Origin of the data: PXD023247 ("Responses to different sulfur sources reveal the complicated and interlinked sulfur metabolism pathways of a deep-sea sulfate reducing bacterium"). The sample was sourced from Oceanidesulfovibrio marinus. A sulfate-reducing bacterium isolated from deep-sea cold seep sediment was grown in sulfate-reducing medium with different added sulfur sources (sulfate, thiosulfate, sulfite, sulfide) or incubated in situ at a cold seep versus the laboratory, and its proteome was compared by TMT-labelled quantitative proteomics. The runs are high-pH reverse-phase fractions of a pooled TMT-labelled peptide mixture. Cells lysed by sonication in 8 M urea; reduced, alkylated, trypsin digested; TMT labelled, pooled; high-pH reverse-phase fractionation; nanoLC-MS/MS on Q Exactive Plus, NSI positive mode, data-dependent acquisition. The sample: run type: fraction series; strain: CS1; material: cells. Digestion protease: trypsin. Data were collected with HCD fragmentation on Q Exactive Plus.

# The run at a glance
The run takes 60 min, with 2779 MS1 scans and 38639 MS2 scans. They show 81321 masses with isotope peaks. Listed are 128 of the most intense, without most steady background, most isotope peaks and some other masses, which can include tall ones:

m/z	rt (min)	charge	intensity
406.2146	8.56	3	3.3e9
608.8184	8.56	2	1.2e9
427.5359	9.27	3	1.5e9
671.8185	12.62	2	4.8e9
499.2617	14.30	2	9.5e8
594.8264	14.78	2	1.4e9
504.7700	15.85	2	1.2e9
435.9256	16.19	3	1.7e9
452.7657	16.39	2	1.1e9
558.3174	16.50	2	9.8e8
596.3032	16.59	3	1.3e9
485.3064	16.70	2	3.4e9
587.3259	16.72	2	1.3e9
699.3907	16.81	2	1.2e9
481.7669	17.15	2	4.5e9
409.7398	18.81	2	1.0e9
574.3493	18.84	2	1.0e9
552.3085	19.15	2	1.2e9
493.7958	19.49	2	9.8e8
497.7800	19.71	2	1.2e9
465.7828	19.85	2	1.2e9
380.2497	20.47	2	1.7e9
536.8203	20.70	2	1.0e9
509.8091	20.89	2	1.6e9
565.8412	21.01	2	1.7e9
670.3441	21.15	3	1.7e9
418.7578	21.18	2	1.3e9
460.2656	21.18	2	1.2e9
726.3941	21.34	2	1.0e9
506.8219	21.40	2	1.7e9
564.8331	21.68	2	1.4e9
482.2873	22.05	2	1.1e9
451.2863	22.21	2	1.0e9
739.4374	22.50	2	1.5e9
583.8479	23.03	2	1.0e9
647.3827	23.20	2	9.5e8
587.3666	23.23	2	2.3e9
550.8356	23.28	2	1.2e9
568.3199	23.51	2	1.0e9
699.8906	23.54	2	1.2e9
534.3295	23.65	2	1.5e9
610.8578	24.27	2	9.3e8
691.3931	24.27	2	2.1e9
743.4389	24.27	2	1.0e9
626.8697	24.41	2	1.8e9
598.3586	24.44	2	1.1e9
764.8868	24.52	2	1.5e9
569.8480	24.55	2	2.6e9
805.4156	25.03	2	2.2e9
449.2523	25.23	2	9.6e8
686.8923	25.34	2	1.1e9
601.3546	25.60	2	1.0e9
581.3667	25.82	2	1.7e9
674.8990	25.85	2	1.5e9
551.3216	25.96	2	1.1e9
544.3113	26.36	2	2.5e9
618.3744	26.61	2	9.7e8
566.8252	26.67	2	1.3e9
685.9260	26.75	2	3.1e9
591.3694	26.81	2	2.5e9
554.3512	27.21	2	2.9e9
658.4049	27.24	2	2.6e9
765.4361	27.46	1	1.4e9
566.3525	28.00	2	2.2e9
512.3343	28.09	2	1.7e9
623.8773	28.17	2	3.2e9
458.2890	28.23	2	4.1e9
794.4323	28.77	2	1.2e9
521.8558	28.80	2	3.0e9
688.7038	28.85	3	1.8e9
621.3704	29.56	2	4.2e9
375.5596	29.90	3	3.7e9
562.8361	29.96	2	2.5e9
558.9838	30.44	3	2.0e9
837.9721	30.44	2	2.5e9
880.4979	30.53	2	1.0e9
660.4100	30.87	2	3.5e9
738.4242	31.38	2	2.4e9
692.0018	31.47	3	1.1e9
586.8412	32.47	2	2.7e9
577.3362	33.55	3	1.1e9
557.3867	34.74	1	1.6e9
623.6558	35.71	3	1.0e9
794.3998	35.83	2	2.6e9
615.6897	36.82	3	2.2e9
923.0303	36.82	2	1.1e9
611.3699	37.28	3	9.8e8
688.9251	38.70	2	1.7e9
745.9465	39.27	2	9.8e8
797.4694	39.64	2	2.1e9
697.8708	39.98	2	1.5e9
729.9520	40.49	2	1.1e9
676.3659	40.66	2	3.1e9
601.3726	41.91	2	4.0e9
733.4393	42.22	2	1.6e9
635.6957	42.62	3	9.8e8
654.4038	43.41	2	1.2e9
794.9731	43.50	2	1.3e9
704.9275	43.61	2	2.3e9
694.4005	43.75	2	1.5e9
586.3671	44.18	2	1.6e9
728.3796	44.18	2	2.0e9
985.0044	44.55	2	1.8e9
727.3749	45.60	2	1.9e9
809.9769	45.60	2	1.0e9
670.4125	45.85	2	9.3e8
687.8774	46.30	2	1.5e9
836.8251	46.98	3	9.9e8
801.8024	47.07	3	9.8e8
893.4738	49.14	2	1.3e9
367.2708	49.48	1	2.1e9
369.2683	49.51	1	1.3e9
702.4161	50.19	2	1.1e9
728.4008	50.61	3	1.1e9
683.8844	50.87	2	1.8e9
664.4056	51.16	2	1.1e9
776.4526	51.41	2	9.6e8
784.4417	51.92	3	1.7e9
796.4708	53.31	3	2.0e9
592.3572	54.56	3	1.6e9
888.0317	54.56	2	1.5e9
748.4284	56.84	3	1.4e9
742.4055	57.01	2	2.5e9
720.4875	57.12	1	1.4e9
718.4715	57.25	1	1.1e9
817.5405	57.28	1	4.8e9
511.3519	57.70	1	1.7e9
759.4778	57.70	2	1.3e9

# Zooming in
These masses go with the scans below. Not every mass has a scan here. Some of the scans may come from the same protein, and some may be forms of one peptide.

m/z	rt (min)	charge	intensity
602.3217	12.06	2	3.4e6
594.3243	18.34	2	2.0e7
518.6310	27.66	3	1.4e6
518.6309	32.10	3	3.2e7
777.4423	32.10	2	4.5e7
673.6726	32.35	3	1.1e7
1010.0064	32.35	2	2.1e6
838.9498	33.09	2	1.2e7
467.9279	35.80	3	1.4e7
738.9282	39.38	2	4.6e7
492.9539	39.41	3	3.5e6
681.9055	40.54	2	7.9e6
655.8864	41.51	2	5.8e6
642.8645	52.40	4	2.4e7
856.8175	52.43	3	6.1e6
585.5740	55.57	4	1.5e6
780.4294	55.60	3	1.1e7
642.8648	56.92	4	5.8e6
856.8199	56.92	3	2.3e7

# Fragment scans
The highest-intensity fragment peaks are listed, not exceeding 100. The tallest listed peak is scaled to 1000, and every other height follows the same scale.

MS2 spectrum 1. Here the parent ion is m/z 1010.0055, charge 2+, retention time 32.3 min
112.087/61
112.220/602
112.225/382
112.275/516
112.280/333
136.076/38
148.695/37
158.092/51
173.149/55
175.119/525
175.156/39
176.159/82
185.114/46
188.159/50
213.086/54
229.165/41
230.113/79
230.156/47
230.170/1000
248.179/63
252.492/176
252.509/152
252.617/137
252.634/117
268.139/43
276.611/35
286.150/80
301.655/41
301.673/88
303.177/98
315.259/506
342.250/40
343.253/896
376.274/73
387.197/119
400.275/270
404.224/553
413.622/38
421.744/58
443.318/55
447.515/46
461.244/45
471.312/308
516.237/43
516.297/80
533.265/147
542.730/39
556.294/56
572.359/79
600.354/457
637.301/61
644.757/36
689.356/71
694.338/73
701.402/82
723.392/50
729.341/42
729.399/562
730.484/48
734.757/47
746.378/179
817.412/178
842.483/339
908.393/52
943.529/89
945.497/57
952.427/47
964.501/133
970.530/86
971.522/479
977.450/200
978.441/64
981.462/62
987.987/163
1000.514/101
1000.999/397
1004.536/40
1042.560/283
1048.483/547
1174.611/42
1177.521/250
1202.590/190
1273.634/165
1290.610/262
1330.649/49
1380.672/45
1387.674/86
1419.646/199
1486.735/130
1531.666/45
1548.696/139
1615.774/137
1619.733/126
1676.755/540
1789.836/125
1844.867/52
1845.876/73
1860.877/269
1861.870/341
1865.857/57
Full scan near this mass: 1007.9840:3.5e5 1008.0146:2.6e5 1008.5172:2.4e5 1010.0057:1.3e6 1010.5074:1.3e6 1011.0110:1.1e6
Likeliest peptide: [+229.1629]-IGAEELEAC[+57.0215]AGGVETQR (99%)
Protein: Cyclase family protein (E8L03_19730, A0ABX6NMU3)
Annotation: tag ion (230.170), b1 (343.253), b5 (729.399), y3 (404.224), y10 (1048.483), y16 (1676.755), y1 (175.119), a1 (315.259), b7 (971.522), b4 (600.354), precursor-H2O^2 (1000.999), b6 (842.483), b3 (471.312), b8 (1042.560), b2 (400.275), y12 (1290.610), y11 (1177.521), y9 (977.450), y13 (1419.646), b9 (1202.590), y7 (746.378), y8 (817.412), b10 (1273.634), y4 (533.265), y14 (1548.696), b14 (1615.774), b13 (1486.735), y15 (1619.733), y3-NH3 (387.197), y2 (303.177), a7 (943.529), b12 (1387.674), a5 (701.402), y2-NH3 (286.150), a4 (572.359), internal-TQ (230.113), b16 isotope (1845.876), y6 (689.356), imm. R-NH3 (112.087), y12-NH3^2 (637.301), a3 (443.318), b16 (1844.867), y1-NH3 (158.092), b11 (1330.649), y14-NH3 (1531.666), y4-NH3 (516.237)

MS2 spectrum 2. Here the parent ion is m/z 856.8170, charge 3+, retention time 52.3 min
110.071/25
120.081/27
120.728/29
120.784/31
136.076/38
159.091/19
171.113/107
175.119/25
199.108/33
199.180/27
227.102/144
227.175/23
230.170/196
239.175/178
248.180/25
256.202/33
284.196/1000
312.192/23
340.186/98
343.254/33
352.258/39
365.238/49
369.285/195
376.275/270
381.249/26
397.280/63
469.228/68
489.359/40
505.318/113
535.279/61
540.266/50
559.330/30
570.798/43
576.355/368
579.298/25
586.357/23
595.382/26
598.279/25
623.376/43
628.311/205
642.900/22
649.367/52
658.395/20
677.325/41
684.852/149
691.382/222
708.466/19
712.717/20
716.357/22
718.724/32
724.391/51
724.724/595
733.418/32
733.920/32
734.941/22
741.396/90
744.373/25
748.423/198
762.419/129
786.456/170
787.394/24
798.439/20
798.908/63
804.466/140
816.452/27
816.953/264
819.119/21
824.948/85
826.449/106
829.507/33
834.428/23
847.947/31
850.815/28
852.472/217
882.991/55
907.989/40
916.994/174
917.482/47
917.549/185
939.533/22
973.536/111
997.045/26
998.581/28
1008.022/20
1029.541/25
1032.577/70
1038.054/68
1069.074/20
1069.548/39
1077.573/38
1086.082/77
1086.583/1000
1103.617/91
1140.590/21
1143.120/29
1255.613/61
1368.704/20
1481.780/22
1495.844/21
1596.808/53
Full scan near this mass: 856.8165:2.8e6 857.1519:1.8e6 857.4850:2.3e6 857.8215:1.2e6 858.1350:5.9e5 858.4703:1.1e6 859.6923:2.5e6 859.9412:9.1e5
Likeliest peptide: [+229.1629]-LGLLPEIEAHYADLLDAEK[+229.1629] (99%)
Protein: ATP synthase subunit delta (atpH, A0ABX6NIG0)
Annotation: internal-GLL (284.196), y8-NH3 (1086.583), y3 (576.355), y1 (376.275), y4 (691.382), tag ion (230.170), y6 (917.549), y5-H2O (786.456), y5 (804.466), y2 (505.318), b13^2 (826.449), internal-LPE (340.186), y8 (1103.617), y7 (1032.577), internal-PEIE (469.228), b14^2 (882.991), internal-PEIEA (540.266), internal-PEIEAH (677.325), imm. Y (136.076), b1 (343.254), b11^2 isotope (733.920), b11^2 (733.418), y3-NH3 (559.330), precursor-H2O^3 (850.815), internal-GLLP (381.249), b16^2 (997.045), imm. H (110.071), b15^2 (939.533)

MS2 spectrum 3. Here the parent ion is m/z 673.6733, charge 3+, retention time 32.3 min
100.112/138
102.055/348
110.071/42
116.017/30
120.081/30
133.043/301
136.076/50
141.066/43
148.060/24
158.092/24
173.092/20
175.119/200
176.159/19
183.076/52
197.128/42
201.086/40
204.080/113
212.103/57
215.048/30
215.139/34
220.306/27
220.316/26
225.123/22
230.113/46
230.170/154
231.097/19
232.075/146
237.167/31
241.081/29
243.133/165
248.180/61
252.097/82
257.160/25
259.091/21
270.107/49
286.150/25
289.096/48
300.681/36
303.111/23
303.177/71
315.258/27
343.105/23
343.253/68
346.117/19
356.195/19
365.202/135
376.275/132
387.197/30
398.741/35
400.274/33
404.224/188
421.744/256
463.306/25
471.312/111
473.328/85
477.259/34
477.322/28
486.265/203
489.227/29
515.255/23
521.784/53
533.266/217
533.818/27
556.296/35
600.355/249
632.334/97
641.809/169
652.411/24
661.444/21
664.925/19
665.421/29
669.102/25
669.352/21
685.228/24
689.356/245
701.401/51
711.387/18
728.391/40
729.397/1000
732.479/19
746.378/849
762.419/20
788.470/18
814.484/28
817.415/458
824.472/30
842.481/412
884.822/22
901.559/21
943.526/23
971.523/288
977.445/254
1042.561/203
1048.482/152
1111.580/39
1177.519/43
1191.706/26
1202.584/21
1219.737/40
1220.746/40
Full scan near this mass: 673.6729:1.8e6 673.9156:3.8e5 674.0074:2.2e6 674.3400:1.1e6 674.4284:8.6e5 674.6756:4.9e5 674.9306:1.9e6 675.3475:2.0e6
The same neutral mass as scan 1, in a different charge state and at about the same time. Recurring here: scan 1's y3, y4, y6, y7, y8, y9, y10 and y11.
Likeliest peptide: [+229.1629]-IGAEELEAC[+57.0215]AGGVETQR (99%)
Protein: Cyclase family protein (E8L03_19730, A0ABX6NMU3)
Annotation: b5 (729.397), y7 (746.378), y8 (817.415), b6 (842.481), imm. E (102.055), imm. C(cam) (133.043), b7 (971.523), y9 (977.445), b4 (600.355), y6 (689.356), y4 (533.266), b8 (1042.561), y1 (175.119), y3 (404.224), internal-EL (243.133), tag ion (230.170), y10 (1048.482), internal-AC[+57.0215] (232.075), internal-AC[+57.0215]-CO (204.080), b3 (471.312), y5 (632.334), y2 (303.177), b1 (343.253), internal-TQ-H2O (212.103), internal-AE-H2O (183.076), a5 (701.401), internal-C[+57.0215]AG (289.096), internal-TQ (230.113), y11 (1177.519), internal-AE (201.086), internal-EL-CO (215.139), b2 (400.274), y3-NH3 (387.197), b6-H2O (824.472), y9^2 (489.227), internal-EE-H2O (241.081), a6 (814.484), a1 (315.258), y2-NH3 (286.150), y1-NH3 (158.092), a7 (943.526), internal-AC[+57.0215]A (303.111), y4-H2O (515.255), internal-EL-H2O (225.123), b9 (1202.584), internal-EE (259.091), internal-AE-CO (173.092), internal-C[+57.0215]AGG (346.117), internal-ET (231.097), b5-H2O (711.387)

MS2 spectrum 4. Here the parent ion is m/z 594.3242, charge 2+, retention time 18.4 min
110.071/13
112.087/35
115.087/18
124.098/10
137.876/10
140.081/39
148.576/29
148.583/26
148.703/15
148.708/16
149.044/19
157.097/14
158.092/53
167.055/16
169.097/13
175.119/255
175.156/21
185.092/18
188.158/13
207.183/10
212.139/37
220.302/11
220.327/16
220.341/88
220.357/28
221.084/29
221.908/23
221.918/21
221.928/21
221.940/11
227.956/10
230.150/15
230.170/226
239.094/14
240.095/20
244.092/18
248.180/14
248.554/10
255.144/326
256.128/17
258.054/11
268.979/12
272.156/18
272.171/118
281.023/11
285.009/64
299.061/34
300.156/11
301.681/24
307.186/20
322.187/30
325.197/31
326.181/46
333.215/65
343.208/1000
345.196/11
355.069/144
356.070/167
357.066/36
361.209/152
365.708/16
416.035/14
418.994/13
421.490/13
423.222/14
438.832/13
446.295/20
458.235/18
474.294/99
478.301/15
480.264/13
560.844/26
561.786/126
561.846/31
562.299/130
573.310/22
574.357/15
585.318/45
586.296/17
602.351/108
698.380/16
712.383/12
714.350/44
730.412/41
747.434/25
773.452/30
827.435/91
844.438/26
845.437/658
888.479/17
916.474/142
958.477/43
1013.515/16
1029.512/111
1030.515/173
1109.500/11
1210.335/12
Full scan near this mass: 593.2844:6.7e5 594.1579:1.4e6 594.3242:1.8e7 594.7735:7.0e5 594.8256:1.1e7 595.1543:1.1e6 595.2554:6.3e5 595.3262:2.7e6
Likeliest peptide: no confident match

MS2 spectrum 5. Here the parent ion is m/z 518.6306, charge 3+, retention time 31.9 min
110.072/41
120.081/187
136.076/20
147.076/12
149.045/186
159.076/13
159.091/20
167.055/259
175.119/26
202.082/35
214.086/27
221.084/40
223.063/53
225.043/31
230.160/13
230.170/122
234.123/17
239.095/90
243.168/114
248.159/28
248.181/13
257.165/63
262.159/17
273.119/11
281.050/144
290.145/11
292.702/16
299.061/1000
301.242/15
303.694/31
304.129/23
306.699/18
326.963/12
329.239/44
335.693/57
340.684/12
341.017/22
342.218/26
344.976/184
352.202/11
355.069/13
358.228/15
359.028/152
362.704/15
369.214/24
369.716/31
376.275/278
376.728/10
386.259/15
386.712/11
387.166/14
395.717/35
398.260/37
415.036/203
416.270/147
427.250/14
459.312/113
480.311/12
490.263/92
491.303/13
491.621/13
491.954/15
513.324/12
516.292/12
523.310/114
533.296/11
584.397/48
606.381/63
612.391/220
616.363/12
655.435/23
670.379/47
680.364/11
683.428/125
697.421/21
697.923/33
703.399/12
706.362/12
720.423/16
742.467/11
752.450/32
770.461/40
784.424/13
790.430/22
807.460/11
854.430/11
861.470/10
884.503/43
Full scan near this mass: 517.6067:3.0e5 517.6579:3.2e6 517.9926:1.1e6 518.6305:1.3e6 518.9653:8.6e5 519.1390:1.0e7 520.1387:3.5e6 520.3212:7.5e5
Likeliest peptide: [+229.1629]-VSPVASNFM[+15.9949]K[+229.1629] (99%)
Protein: ATP synthase subunit delta (atpH, A0ABX6NIG0)
Annotation: y1 (376.275), b4 (612.391), imm. F (120.081), b2 (416.270), b5 (683.428), tag ion (230.170), y2 (523.310), y2-CH4SO (459.312), y3-CH4SO (606.381), y3^2 (335.693), a4 (584.397), y3 (670.379), b1 (329.239), b7 (884.503), b6 (770.461), b2-H2O (398.260), b6-H2O (752.450), y3-CH4SO^2 (303.694), a5 (655.435), y2^2 (262.159), y4-CH4SO (720.423), a1 (301.242), y2-CH4SO^2 (230.160), y4 (784.424), b3 (513.324), y5-NH3 (854.430), a6 (742.467), internal-ASN (273.119), y5-CH4SO (807.460)

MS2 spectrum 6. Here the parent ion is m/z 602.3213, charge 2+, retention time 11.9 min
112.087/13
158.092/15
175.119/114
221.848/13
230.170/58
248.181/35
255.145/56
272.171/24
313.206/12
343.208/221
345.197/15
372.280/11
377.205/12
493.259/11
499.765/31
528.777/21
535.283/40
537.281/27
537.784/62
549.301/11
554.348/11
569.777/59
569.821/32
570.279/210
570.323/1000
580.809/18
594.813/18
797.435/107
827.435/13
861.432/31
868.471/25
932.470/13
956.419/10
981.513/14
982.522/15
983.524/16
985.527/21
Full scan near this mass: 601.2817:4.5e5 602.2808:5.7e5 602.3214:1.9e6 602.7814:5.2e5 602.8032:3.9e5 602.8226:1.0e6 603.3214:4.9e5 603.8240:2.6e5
Likeliest peptide: [+229.1629]-M[+15.9949]PANTTAPR (65%)
Protein: Uncharacterized protein (E8L03_05055, A0ABX6NFG2), if the peptide is right
Annotation: precursor-CH4SO^2 (570.323), y3 (343.208), y1 (175.119), b6-CH4SO (797.435), tag ion (230.170), y2-NH3 (255.145), b6 (861.432), b7-CH4SO (868.471), y2 (272.171), y1-NH3 (158.092), b7 (932.470), imm. R-NH3 (112.087), y8 (827.435), b1 (377.205)

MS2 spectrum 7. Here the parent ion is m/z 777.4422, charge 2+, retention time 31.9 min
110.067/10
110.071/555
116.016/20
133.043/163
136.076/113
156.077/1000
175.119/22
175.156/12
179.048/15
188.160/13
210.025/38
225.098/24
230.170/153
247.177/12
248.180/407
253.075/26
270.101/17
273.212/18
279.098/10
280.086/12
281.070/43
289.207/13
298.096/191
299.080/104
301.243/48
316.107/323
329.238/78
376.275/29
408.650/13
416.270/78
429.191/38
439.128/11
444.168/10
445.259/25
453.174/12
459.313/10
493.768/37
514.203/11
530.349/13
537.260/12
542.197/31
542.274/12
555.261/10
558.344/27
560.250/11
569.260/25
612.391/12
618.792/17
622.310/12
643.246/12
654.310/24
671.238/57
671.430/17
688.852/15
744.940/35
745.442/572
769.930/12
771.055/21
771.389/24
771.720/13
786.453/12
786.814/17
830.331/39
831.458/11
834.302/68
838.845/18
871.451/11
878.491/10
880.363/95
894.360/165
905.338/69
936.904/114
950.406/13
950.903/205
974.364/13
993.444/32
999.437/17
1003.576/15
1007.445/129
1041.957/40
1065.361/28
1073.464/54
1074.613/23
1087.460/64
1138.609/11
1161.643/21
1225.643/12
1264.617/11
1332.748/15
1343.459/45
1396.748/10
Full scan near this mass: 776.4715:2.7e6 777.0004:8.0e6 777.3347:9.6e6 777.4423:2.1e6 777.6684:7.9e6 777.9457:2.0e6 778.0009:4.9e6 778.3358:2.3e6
The same neutral mass as scan 5, at another charge and at about the same time. Recurring here: that scan's b1, b2, b4 and y1.
Likeliest peptide: [+229.1629]-VSPVASNFM[+15.9949]K[+229.1629] (90%)
Protein: ATP synthase subunit delta (atpH, A0ABX6NIG0)
Annotation: precursor-CH4SO^2 (745.442), tag ion (230.170), b1 (329.238), b2 (416.270), a1 (301.243), y1 (376.275), y8-CH4SO (1074.613), y9-CH4SO (1161.643), b4 (612.391), y9 (1225.643), y5 (871.451), y8 (1138.609), y6-CH4SO (878.491), y2-CH4SO (459.313)

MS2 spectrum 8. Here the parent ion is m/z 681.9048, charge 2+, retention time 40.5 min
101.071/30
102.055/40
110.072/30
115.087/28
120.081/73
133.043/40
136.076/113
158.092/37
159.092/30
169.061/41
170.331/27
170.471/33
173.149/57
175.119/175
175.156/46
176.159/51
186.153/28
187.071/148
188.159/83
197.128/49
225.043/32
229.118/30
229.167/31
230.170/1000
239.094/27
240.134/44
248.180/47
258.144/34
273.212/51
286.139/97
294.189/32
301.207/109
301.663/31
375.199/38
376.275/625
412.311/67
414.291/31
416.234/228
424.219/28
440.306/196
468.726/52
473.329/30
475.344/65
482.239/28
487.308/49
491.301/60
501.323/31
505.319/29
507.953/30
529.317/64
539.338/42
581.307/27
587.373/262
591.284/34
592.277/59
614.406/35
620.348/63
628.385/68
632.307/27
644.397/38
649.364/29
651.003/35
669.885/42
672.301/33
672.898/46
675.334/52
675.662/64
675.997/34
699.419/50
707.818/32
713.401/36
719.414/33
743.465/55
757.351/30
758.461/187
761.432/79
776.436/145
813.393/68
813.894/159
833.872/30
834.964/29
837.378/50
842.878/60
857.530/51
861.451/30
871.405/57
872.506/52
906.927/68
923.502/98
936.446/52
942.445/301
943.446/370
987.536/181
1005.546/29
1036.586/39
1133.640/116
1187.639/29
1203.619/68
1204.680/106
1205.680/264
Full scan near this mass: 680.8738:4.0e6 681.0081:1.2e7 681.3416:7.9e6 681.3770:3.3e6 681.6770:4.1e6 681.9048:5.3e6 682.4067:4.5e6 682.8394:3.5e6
Likeliest peptide: [+229.1629]-PLFGVEDK[+229.1629] (99%)
Protein: ATP synthase subunit delta (atpH, A0ABX6NIG0)
Annotation: tag ion (230.170), y1 (376.275), b3 (587.373), b2 (440.306), b7 (987.536), y5 (776.436), y6 (923.502), internal-GVE (286.139), imm. F (120.081), a2 (412.311), y3 (620.348), y2 (491.301), b5 (743.465), b6 (872.506), precursor-H2O^2 (672.898), imm. E (102.055), y7 (1036.586), b4 (644.397), y4 (719.414)

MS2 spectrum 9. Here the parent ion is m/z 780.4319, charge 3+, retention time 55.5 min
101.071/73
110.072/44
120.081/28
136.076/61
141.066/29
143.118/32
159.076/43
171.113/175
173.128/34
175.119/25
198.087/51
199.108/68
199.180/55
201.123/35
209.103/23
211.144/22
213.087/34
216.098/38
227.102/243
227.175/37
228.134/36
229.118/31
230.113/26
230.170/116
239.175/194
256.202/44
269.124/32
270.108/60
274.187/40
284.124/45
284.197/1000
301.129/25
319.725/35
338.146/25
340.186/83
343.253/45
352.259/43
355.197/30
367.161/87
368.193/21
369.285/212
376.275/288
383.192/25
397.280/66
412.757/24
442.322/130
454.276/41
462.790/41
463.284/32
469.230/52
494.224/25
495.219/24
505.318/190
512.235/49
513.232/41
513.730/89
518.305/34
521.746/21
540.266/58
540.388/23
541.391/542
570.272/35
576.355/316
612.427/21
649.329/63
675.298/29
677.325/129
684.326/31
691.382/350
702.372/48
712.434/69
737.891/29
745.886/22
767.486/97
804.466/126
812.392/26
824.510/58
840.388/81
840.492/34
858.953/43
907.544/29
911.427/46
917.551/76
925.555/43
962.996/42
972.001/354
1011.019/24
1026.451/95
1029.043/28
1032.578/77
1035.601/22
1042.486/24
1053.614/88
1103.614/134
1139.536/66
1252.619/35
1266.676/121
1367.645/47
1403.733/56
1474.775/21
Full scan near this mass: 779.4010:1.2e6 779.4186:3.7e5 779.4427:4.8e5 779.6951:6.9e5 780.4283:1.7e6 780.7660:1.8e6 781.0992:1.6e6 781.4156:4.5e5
Compared with scan 2, this peptide measures about 229.16 Da lighter. Recurring here: that scan's y1, y2, y3, y4, y5, y6, y7 and y8.
Likeliest peptide: LGLLPEIEAHYADLLDAEK[+229.1629] (99%)
Protein: ATP synthase subunit delta (atpH, A0ABX6NIG0)
Annotation: b3 (284.197), y15^2 (972.001), y4 (691.382), y3 (576.355), y1 (376.275), internal-PE (227.102), a4 (369.285), y2 (505.318), b2 (171.113), y8 (1103.614), internal-PEIEAH (677.325), y5 (804.466), y9 (1266.676), tag ion (230.170), internal-LPE (340.186), y7 (1032.578), y6 (917.551), internal-PE-CO (199.108), b4 (397.280), imm. Y (136.076), internal-PEIEA (540.266), y10 (1403.733), internal-LL-CO (199.180), internal-PEIE (469.230), y10^2 (702.372), imm. H (110.072), a3 (256.202), y13^2 (858.953), y15-H2O^2 (962.996), internal-LL (227.175), internal-DL-CO (201.123), a2 (143.118), internal-DL (229.118), y11^2 (737.891), internal-HY (301.129), internal-EAH (338.146), internal-AH (209.103), internal-LP (211.144), y11 (1474.775)

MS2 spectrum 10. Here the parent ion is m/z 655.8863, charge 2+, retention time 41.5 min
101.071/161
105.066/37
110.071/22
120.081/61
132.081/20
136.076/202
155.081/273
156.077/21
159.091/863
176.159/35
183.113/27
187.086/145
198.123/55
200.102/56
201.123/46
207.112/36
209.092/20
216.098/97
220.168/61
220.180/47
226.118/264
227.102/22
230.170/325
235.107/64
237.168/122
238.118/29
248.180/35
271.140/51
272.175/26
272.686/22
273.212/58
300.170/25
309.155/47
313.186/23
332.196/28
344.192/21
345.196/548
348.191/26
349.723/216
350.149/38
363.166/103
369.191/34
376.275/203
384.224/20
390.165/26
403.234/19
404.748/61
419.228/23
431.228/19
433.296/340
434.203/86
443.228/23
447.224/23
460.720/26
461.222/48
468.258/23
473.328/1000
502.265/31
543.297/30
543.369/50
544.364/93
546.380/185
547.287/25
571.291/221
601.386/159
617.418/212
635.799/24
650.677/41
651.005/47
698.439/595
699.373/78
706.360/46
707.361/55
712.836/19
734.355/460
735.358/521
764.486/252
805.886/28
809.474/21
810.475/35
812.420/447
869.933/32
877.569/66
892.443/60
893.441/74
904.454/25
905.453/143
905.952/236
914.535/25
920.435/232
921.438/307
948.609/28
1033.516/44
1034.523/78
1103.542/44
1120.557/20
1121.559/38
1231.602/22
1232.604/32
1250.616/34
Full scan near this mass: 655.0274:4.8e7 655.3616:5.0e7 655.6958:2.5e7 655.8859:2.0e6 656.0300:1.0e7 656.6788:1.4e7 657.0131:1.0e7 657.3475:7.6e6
Likeliest peptide: YAQALFALGK[+229.1629] (99%)
Protein: ATP synthase subunit delta (atpH, A0ABX6NIG0)
Annotation: y2 (433.296), tag ion (230.170), y5 (764.486), y4 (617.418), y1 (376.275), imm. Y (136.076), y3 (546.380), imm. Q (101.071), b3 (363.166), b4 (434.203), y6 (877.569), b2 (235.107), imm. F (120.081), a2 (207.112), y7 (948.609), b5 (547.287)

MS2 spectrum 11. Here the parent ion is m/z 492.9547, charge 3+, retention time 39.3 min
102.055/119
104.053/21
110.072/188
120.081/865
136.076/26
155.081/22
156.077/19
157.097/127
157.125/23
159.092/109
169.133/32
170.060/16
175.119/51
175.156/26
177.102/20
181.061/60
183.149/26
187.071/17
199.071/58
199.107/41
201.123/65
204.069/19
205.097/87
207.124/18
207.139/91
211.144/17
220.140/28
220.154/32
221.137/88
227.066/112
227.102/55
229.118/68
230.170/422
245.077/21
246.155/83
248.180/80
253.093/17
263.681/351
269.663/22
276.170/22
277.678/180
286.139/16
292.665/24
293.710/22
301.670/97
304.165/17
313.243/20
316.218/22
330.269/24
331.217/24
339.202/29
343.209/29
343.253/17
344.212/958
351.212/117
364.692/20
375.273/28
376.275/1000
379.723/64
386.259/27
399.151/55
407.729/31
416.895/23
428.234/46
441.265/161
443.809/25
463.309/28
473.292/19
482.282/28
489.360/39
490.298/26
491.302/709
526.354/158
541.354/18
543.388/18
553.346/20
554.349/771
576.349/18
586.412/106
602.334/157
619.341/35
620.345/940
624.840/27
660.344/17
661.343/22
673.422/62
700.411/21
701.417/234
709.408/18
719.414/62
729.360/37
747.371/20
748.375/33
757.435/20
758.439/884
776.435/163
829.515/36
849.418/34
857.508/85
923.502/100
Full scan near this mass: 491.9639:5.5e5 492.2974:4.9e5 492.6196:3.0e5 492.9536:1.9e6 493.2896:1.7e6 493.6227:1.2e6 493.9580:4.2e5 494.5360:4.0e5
Compared with scan 8, this peptide measures about 114.05 Da heavier. Shared peaks include scan 8's y1, y2, y3, y4, y5 and y6. Shifted by that mass: scan 8's b2 to 554.349 (b3 here), b3 to 701.417 (b4 here), b4 to 758.439 (b5 here), b5 to 857.508 (b6 here).
Likeliest peptide: [+229.1629]-NPLFGVEDK[+229.1629] (99%)
Protein: ATP synthase subunit delta (atpH, A0ABX6NIG0)
Annotation: y1 (376.275), b1 (344.212), y3 (620.345), b5 (758.439), imm. F (120.081), b3 (554.349), y2 (491.302), tag ion (230.170), b4 (701.417), y5 (776.435), b2 (441.265), a3 (526.354), y3-H2O (602.334), internal-GV (157.097), imm. E (102.055), internal-ED-H2O (227.066), y6 (923.502), y3-H2O^2 (301.670), internal-FG (205.097), b6 (857.508), y2^2 (246.155), internal-VE (229.118), internal-VE-CO (201.123), a4 (673.422), y4 (719.414), a6 (829.515), internal-PL-CO (183.149), a1 (316.218), internal-ED (245.077), internal-FG-CO (177.102), y2-H2O (473.292), internal-FGV (304.165), internal-PL (211.144), internal-GVE (286.139)

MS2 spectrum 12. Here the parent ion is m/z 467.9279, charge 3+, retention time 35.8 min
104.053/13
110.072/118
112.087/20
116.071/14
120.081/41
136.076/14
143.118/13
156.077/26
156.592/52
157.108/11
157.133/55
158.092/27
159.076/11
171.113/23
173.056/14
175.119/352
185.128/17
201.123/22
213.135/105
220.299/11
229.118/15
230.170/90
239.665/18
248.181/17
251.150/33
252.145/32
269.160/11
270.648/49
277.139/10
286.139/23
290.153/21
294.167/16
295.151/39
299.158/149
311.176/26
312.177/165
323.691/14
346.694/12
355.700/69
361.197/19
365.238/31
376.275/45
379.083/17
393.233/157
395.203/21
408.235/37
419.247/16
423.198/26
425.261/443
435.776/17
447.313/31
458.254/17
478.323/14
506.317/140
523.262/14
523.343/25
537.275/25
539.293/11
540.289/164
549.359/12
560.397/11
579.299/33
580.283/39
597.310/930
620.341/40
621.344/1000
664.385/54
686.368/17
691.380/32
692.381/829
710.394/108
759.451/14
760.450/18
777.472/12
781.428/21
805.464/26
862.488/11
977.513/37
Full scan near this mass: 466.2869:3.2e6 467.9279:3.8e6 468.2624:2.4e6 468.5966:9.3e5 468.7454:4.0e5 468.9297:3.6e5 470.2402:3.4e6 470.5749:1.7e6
Likeliest peptide: [+229.1629]-YLDALGDLHR (99%)
Protein: histidine kinase (E8L03_15280, A0ABX6NJK1)
Annotation: b3 (621.344), y5 (597.310), b4 (692.381), y3 (425.261), y1 (175.119), y2 (312.177), y4 (540.289), b1 (393.233), y5^2 (299.158), b2 (506.317), imm. H (110.072), y6 (710.394), y3^2 (213.135), tag ion (230.170), y6^2 (355.700), internal-AL-CO (157.133), a4 (664.385), y2^2 (156.592), y4^2 (270.648), y2-NH3 (295.151), y5-NH3 (580.283), y3-NH3 (408.235), b7 (977.513), internal-LH (251.150), y5-H2O (579.299), a1 (365.238), y1-NH3 (158.092), internal-GDLH (423.198), b5 (805.464), internal-LGD (286.139), internal-LG (171.113), internal-LD-CO (201.123), y7 (781.428), y5-H2O^2 (290.153), imm. R-NH3 (112.087), internal-AL (185.128), y2-H2O (294.167), internal-LD (229.118), imm. Y (136.076), internal-GD (173.056), y4-NH3 (523.262), a2 (478.323), internal-LG-CO (143.118), a5 (777.472), y6-H2O^2 (346.694), b6 (862.488), y1-H2O (157.108)

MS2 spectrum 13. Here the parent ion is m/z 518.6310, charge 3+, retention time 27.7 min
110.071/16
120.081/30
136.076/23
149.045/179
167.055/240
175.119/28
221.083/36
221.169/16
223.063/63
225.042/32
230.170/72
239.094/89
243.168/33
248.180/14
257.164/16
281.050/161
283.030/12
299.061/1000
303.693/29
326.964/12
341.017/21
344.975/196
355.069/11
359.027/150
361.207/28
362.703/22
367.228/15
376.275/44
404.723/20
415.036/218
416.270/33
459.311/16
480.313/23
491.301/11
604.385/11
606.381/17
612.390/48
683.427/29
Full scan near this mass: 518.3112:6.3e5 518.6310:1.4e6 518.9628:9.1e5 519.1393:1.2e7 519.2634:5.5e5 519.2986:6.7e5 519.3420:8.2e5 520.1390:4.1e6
The same precursor as scan 5, but 4 min earlier. The peaks in common include that scan's b2, b4, b5 and y1.
Likeliest peptide: [+229.1629]-VSPVASNFM[+15.9949]K[+229.1629] (90%)
Protein: ATP synthase subunit delta (atpH, A0ABX6NIG0)
Annotation: tag ion (230.170), b4 (612.390), y1 (376.275), b2 (416.270), imm. F (120.081), b5 (683.427), y3-CH4SO (606.381), y2-CH4SO (459.311)

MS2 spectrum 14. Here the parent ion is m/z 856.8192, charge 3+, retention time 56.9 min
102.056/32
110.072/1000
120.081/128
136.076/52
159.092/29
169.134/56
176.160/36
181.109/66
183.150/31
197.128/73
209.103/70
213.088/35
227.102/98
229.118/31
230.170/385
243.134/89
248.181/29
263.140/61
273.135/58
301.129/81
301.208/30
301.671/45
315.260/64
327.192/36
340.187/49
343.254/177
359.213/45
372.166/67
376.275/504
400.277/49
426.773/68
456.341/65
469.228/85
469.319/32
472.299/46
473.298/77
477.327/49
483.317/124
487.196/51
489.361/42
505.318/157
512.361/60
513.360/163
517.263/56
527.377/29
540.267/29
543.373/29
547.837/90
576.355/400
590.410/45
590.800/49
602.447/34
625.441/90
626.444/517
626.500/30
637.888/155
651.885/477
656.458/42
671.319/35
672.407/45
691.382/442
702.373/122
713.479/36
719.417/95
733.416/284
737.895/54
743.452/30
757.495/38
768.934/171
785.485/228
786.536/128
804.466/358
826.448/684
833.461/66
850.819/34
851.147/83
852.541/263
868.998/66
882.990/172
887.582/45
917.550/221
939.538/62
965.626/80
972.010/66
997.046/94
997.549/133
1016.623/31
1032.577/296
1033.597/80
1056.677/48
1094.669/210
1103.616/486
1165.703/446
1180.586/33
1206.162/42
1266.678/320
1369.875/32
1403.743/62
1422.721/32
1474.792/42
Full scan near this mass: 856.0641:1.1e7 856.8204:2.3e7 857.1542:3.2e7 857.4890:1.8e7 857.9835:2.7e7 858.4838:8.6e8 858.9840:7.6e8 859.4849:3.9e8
The same precursor as scan 2, but 5 min later. Recurring here: scan 2's y1, y2, y3, y4, y5, y6, y7 and y8.
Likeliest peptide: [+229.1629]-LGLLPEIEAHYADLLDAEK[+229.1629] (99%)
Protein: ATP synthase subunit delta (atpH, A0ABX6NIG0)
Annotation: imm. H (110.072), b13^2 (826.448), b4 (626.444), y1 (376.275), y8 (1103.616), b10^2 (651.885), b9 (1165.703), y4 (691.382), y3 (576.355), tag ion (230.170), y5 (804.466), y9 (1266.678), y7 (1032.577), b11^2 (733.416), b6 (852.541), y6 (917.550), b8 (1094.669), b1 (343.254), b14^2 (882.990), b12^2 (768.934), b3 (513.360), y2 (505.318), b16^2 isotope (997.549), y10^2 (702.373), internal-PE (227.102), b16^2 (997.046), internal-EI (243.134), internal-PEIE (469.228), precursor-NH3^3 (851.147), internal-HY (301.129), b7 (965.626), internal-AH (209.103), internal-AHY (372.166), internal-AH-CO (181.109), y15^2 (972.010), a1 (315.260), y10 (1403.743), b15^2 (939.538), internal-HY-CO (273.135), y11^2 (737.895), imm. Y (136.076), internal-HYAD (487.196), internal-LPE (340.187), b2 (400.277), precursor-H2O^3 (850.819), imm. E (102.056), internal-DL (229.118), internal-PEIEA (540.267)

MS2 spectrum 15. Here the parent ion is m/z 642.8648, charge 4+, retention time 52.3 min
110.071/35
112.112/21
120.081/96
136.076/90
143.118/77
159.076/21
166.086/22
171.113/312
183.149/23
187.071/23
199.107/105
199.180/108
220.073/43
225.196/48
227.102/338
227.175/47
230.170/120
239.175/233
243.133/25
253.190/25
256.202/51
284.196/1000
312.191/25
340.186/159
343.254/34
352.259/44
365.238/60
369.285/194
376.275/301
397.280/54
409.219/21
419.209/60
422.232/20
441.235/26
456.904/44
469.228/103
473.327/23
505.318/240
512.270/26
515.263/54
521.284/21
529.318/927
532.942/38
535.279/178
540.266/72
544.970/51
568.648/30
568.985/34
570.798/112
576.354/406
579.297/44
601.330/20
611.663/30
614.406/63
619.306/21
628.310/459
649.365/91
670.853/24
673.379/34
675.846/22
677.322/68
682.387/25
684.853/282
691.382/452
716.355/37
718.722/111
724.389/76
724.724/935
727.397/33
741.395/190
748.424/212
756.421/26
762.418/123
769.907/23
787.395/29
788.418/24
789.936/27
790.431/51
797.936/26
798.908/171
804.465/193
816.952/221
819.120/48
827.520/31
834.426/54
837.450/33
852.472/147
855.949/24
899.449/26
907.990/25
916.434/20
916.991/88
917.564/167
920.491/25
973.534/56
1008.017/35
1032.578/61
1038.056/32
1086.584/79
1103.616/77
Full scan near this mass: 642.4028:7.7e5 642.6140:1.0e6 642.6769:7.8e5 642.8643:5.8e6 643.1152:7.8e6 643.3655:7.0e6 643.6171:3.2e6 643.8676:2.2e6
The same neutral mass as scan 2, in a different charge state and at about the same time. Shared peaks include that scan's b1, y1, y2, y3, y4, y5, y7 and y8.
Likeliest peptide: [+229.1629]-LGLLPEIEAHYADLLDAEK[+229.1629] (99%)
Protein: ATP synthase subunit delta (atpH, A0ABX6NIG0)
Annotation: internal-GLL (284.196), y4 (691.382), y3 (576.354), y1 (376.275), y2 (505.318), y5 (804.465), y12^3 (535.279), internal-LPE (340.186), tag ion (230.170), internal-PEIE (469.228), imm. Y (136.076), y8-NH3 (1086.584), y8 (1103.616), internal-PEIEA (540.266), internal-PEIEAH (677.322), y7 (1032.578), imm. H (110.071), b1 (343.254)

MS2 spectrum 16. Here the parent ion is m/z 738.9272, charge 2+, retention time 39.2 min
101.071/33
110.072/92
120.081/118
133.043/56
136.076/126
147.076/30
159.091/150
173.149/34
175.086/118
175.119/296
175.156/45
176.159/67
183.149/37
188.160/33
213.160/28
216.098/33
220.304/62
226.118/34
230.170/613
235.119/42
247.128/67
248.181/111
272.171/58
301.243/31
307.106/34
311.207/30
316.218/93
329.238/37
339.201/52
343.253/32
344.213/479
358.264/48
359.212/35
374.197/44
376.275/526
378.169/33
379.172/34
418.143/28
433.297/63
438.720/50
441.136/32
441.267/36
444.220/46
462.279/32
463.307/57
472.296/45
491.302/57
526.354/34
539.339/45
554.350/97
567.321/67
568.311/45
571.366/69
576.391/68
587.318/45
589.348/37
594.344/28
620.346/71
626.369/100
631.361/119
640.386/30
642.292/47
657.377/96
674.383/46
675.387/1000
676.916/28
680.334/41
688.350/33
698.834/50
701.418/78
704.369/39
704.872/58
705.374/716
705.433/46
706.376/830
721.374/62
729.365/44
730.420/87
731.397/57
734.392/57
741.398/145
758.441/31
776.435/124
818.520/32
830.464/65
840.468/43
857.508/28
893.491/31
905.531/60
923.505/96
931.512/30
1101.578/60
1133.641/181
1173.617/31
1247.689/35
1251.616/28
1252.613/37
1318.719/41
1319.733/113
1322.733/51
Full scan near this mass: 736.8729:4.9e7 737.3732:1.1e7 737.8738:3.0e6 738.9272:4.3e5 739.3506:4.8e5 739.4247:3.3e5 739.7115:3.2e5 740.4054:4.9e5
The same neutral mass as scan 11, at another charge and at about the same time. Recurring here: that scan's b4, b5, b6, y1, y2, y3, y5 and y6.
Likeliest peptide: [+229.1629]-NPLFGVEDK[+229.1629] (99%)
Protein: ATP synthase subunit delta (atpH, A0ABX6NIG0)
Annotation: tag ion (230.170), y1 (376.275), b1 (344.213), y8 (1133.641), y5 (776.435), imm. F (120.081), b3 (554.350), y6 (923.505), a1 (316.218), precursor-NH3^2 (730.420), b4 (701.418), y3 (620.346), y8^2 (567.321), b8 (1101.578), y2 (491.302), y1-H2O (358.264), b2 (441.267), a3 (526.354), b5 (758.441), b6 (857.508)

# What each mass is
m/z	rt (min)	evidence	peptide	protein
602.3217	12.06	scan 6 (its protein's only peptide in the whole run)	[+229.1629]-M[+15.9949]PANTTAPR (uncertain)	Uncharacterized protein (A0ABX6NFG2), if the peptide is right (rests on one peptide)
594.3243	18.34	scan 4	not assigned	-
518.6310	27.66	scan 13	[+229.1629]-VSPVASNFM[+15.9949]K[+229.1629]	atpH
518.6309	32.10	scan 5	[+229.1629]-VSPVASNFM[+15.9949]K[+229.1629]	atpH
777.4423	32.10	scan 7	[+229.1629]-VSPVASNFM[+15.9949]K[+229.1629]	atpH
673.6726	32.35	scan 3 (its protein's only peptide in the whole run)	[+229.1629]-IGAEELEAC[+57.0215]AGGVETQR	Cyclase family protein (A0ABX6NMU3) (rests on one peptide)
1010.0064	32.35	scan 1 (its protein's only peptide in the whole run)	[+229.1629]-IGAEELEAC[+57.0215]AGGVETQR	Cyclase family protein (A0ABX6NMU3) (rests on one peptide)
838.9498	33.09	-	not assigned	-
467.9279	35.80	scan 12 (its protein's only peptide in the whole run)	[+229.1629]-YLDALGDLHR	histidine kinase (A0ABX6NJK1) (rests on one peptide)
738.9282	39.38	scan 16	[+229.1629]-NPLFGVEDK[+229.1629]	atpH
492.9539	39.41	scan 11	[+229.1629]-NPLFGVEDK[+229.1629]	atpH
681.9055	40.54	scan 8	[+229.1629]-PLFGVEDK[+229.1629]	atpH
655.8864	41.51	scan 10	YAQALFALGK[+229.1629]	atpH
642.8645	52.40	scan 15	[+229.1629]-LGLLPEIEAHYADLLDAEK[+229.1629]	atpH
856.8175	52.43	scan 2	[+229.1629]-LGLLPEIEAHYADLLDAEK[+229.1629]	atpH
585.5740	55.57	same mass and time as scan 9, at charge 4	LGLLPEIEAHYADLLDAEK[+229.1629]	atpH
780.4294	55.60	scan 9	LGLLPEIEAHYADLLDAEK[+229.1629]	atpH
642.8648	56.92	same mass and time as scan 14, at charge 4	[+229.1629]-LGLLPEIEAHYADLLDAEK[+229.1629]	atpH
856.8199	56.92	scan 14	[+229.1629]-LGLLPEIEAHYADLLDAEK[+229.1629]	atpH

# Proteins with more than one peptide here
- Scans 2, 5, 7, 8, 9, 10, 11, 13, 14, 15 and 16: 5 peptides of ATP synthase subunit delta (atpH, A0ABX6NIG0). These scans cover residues 10-19, 52-60, 73-82 and 90-108 of its 183 residues.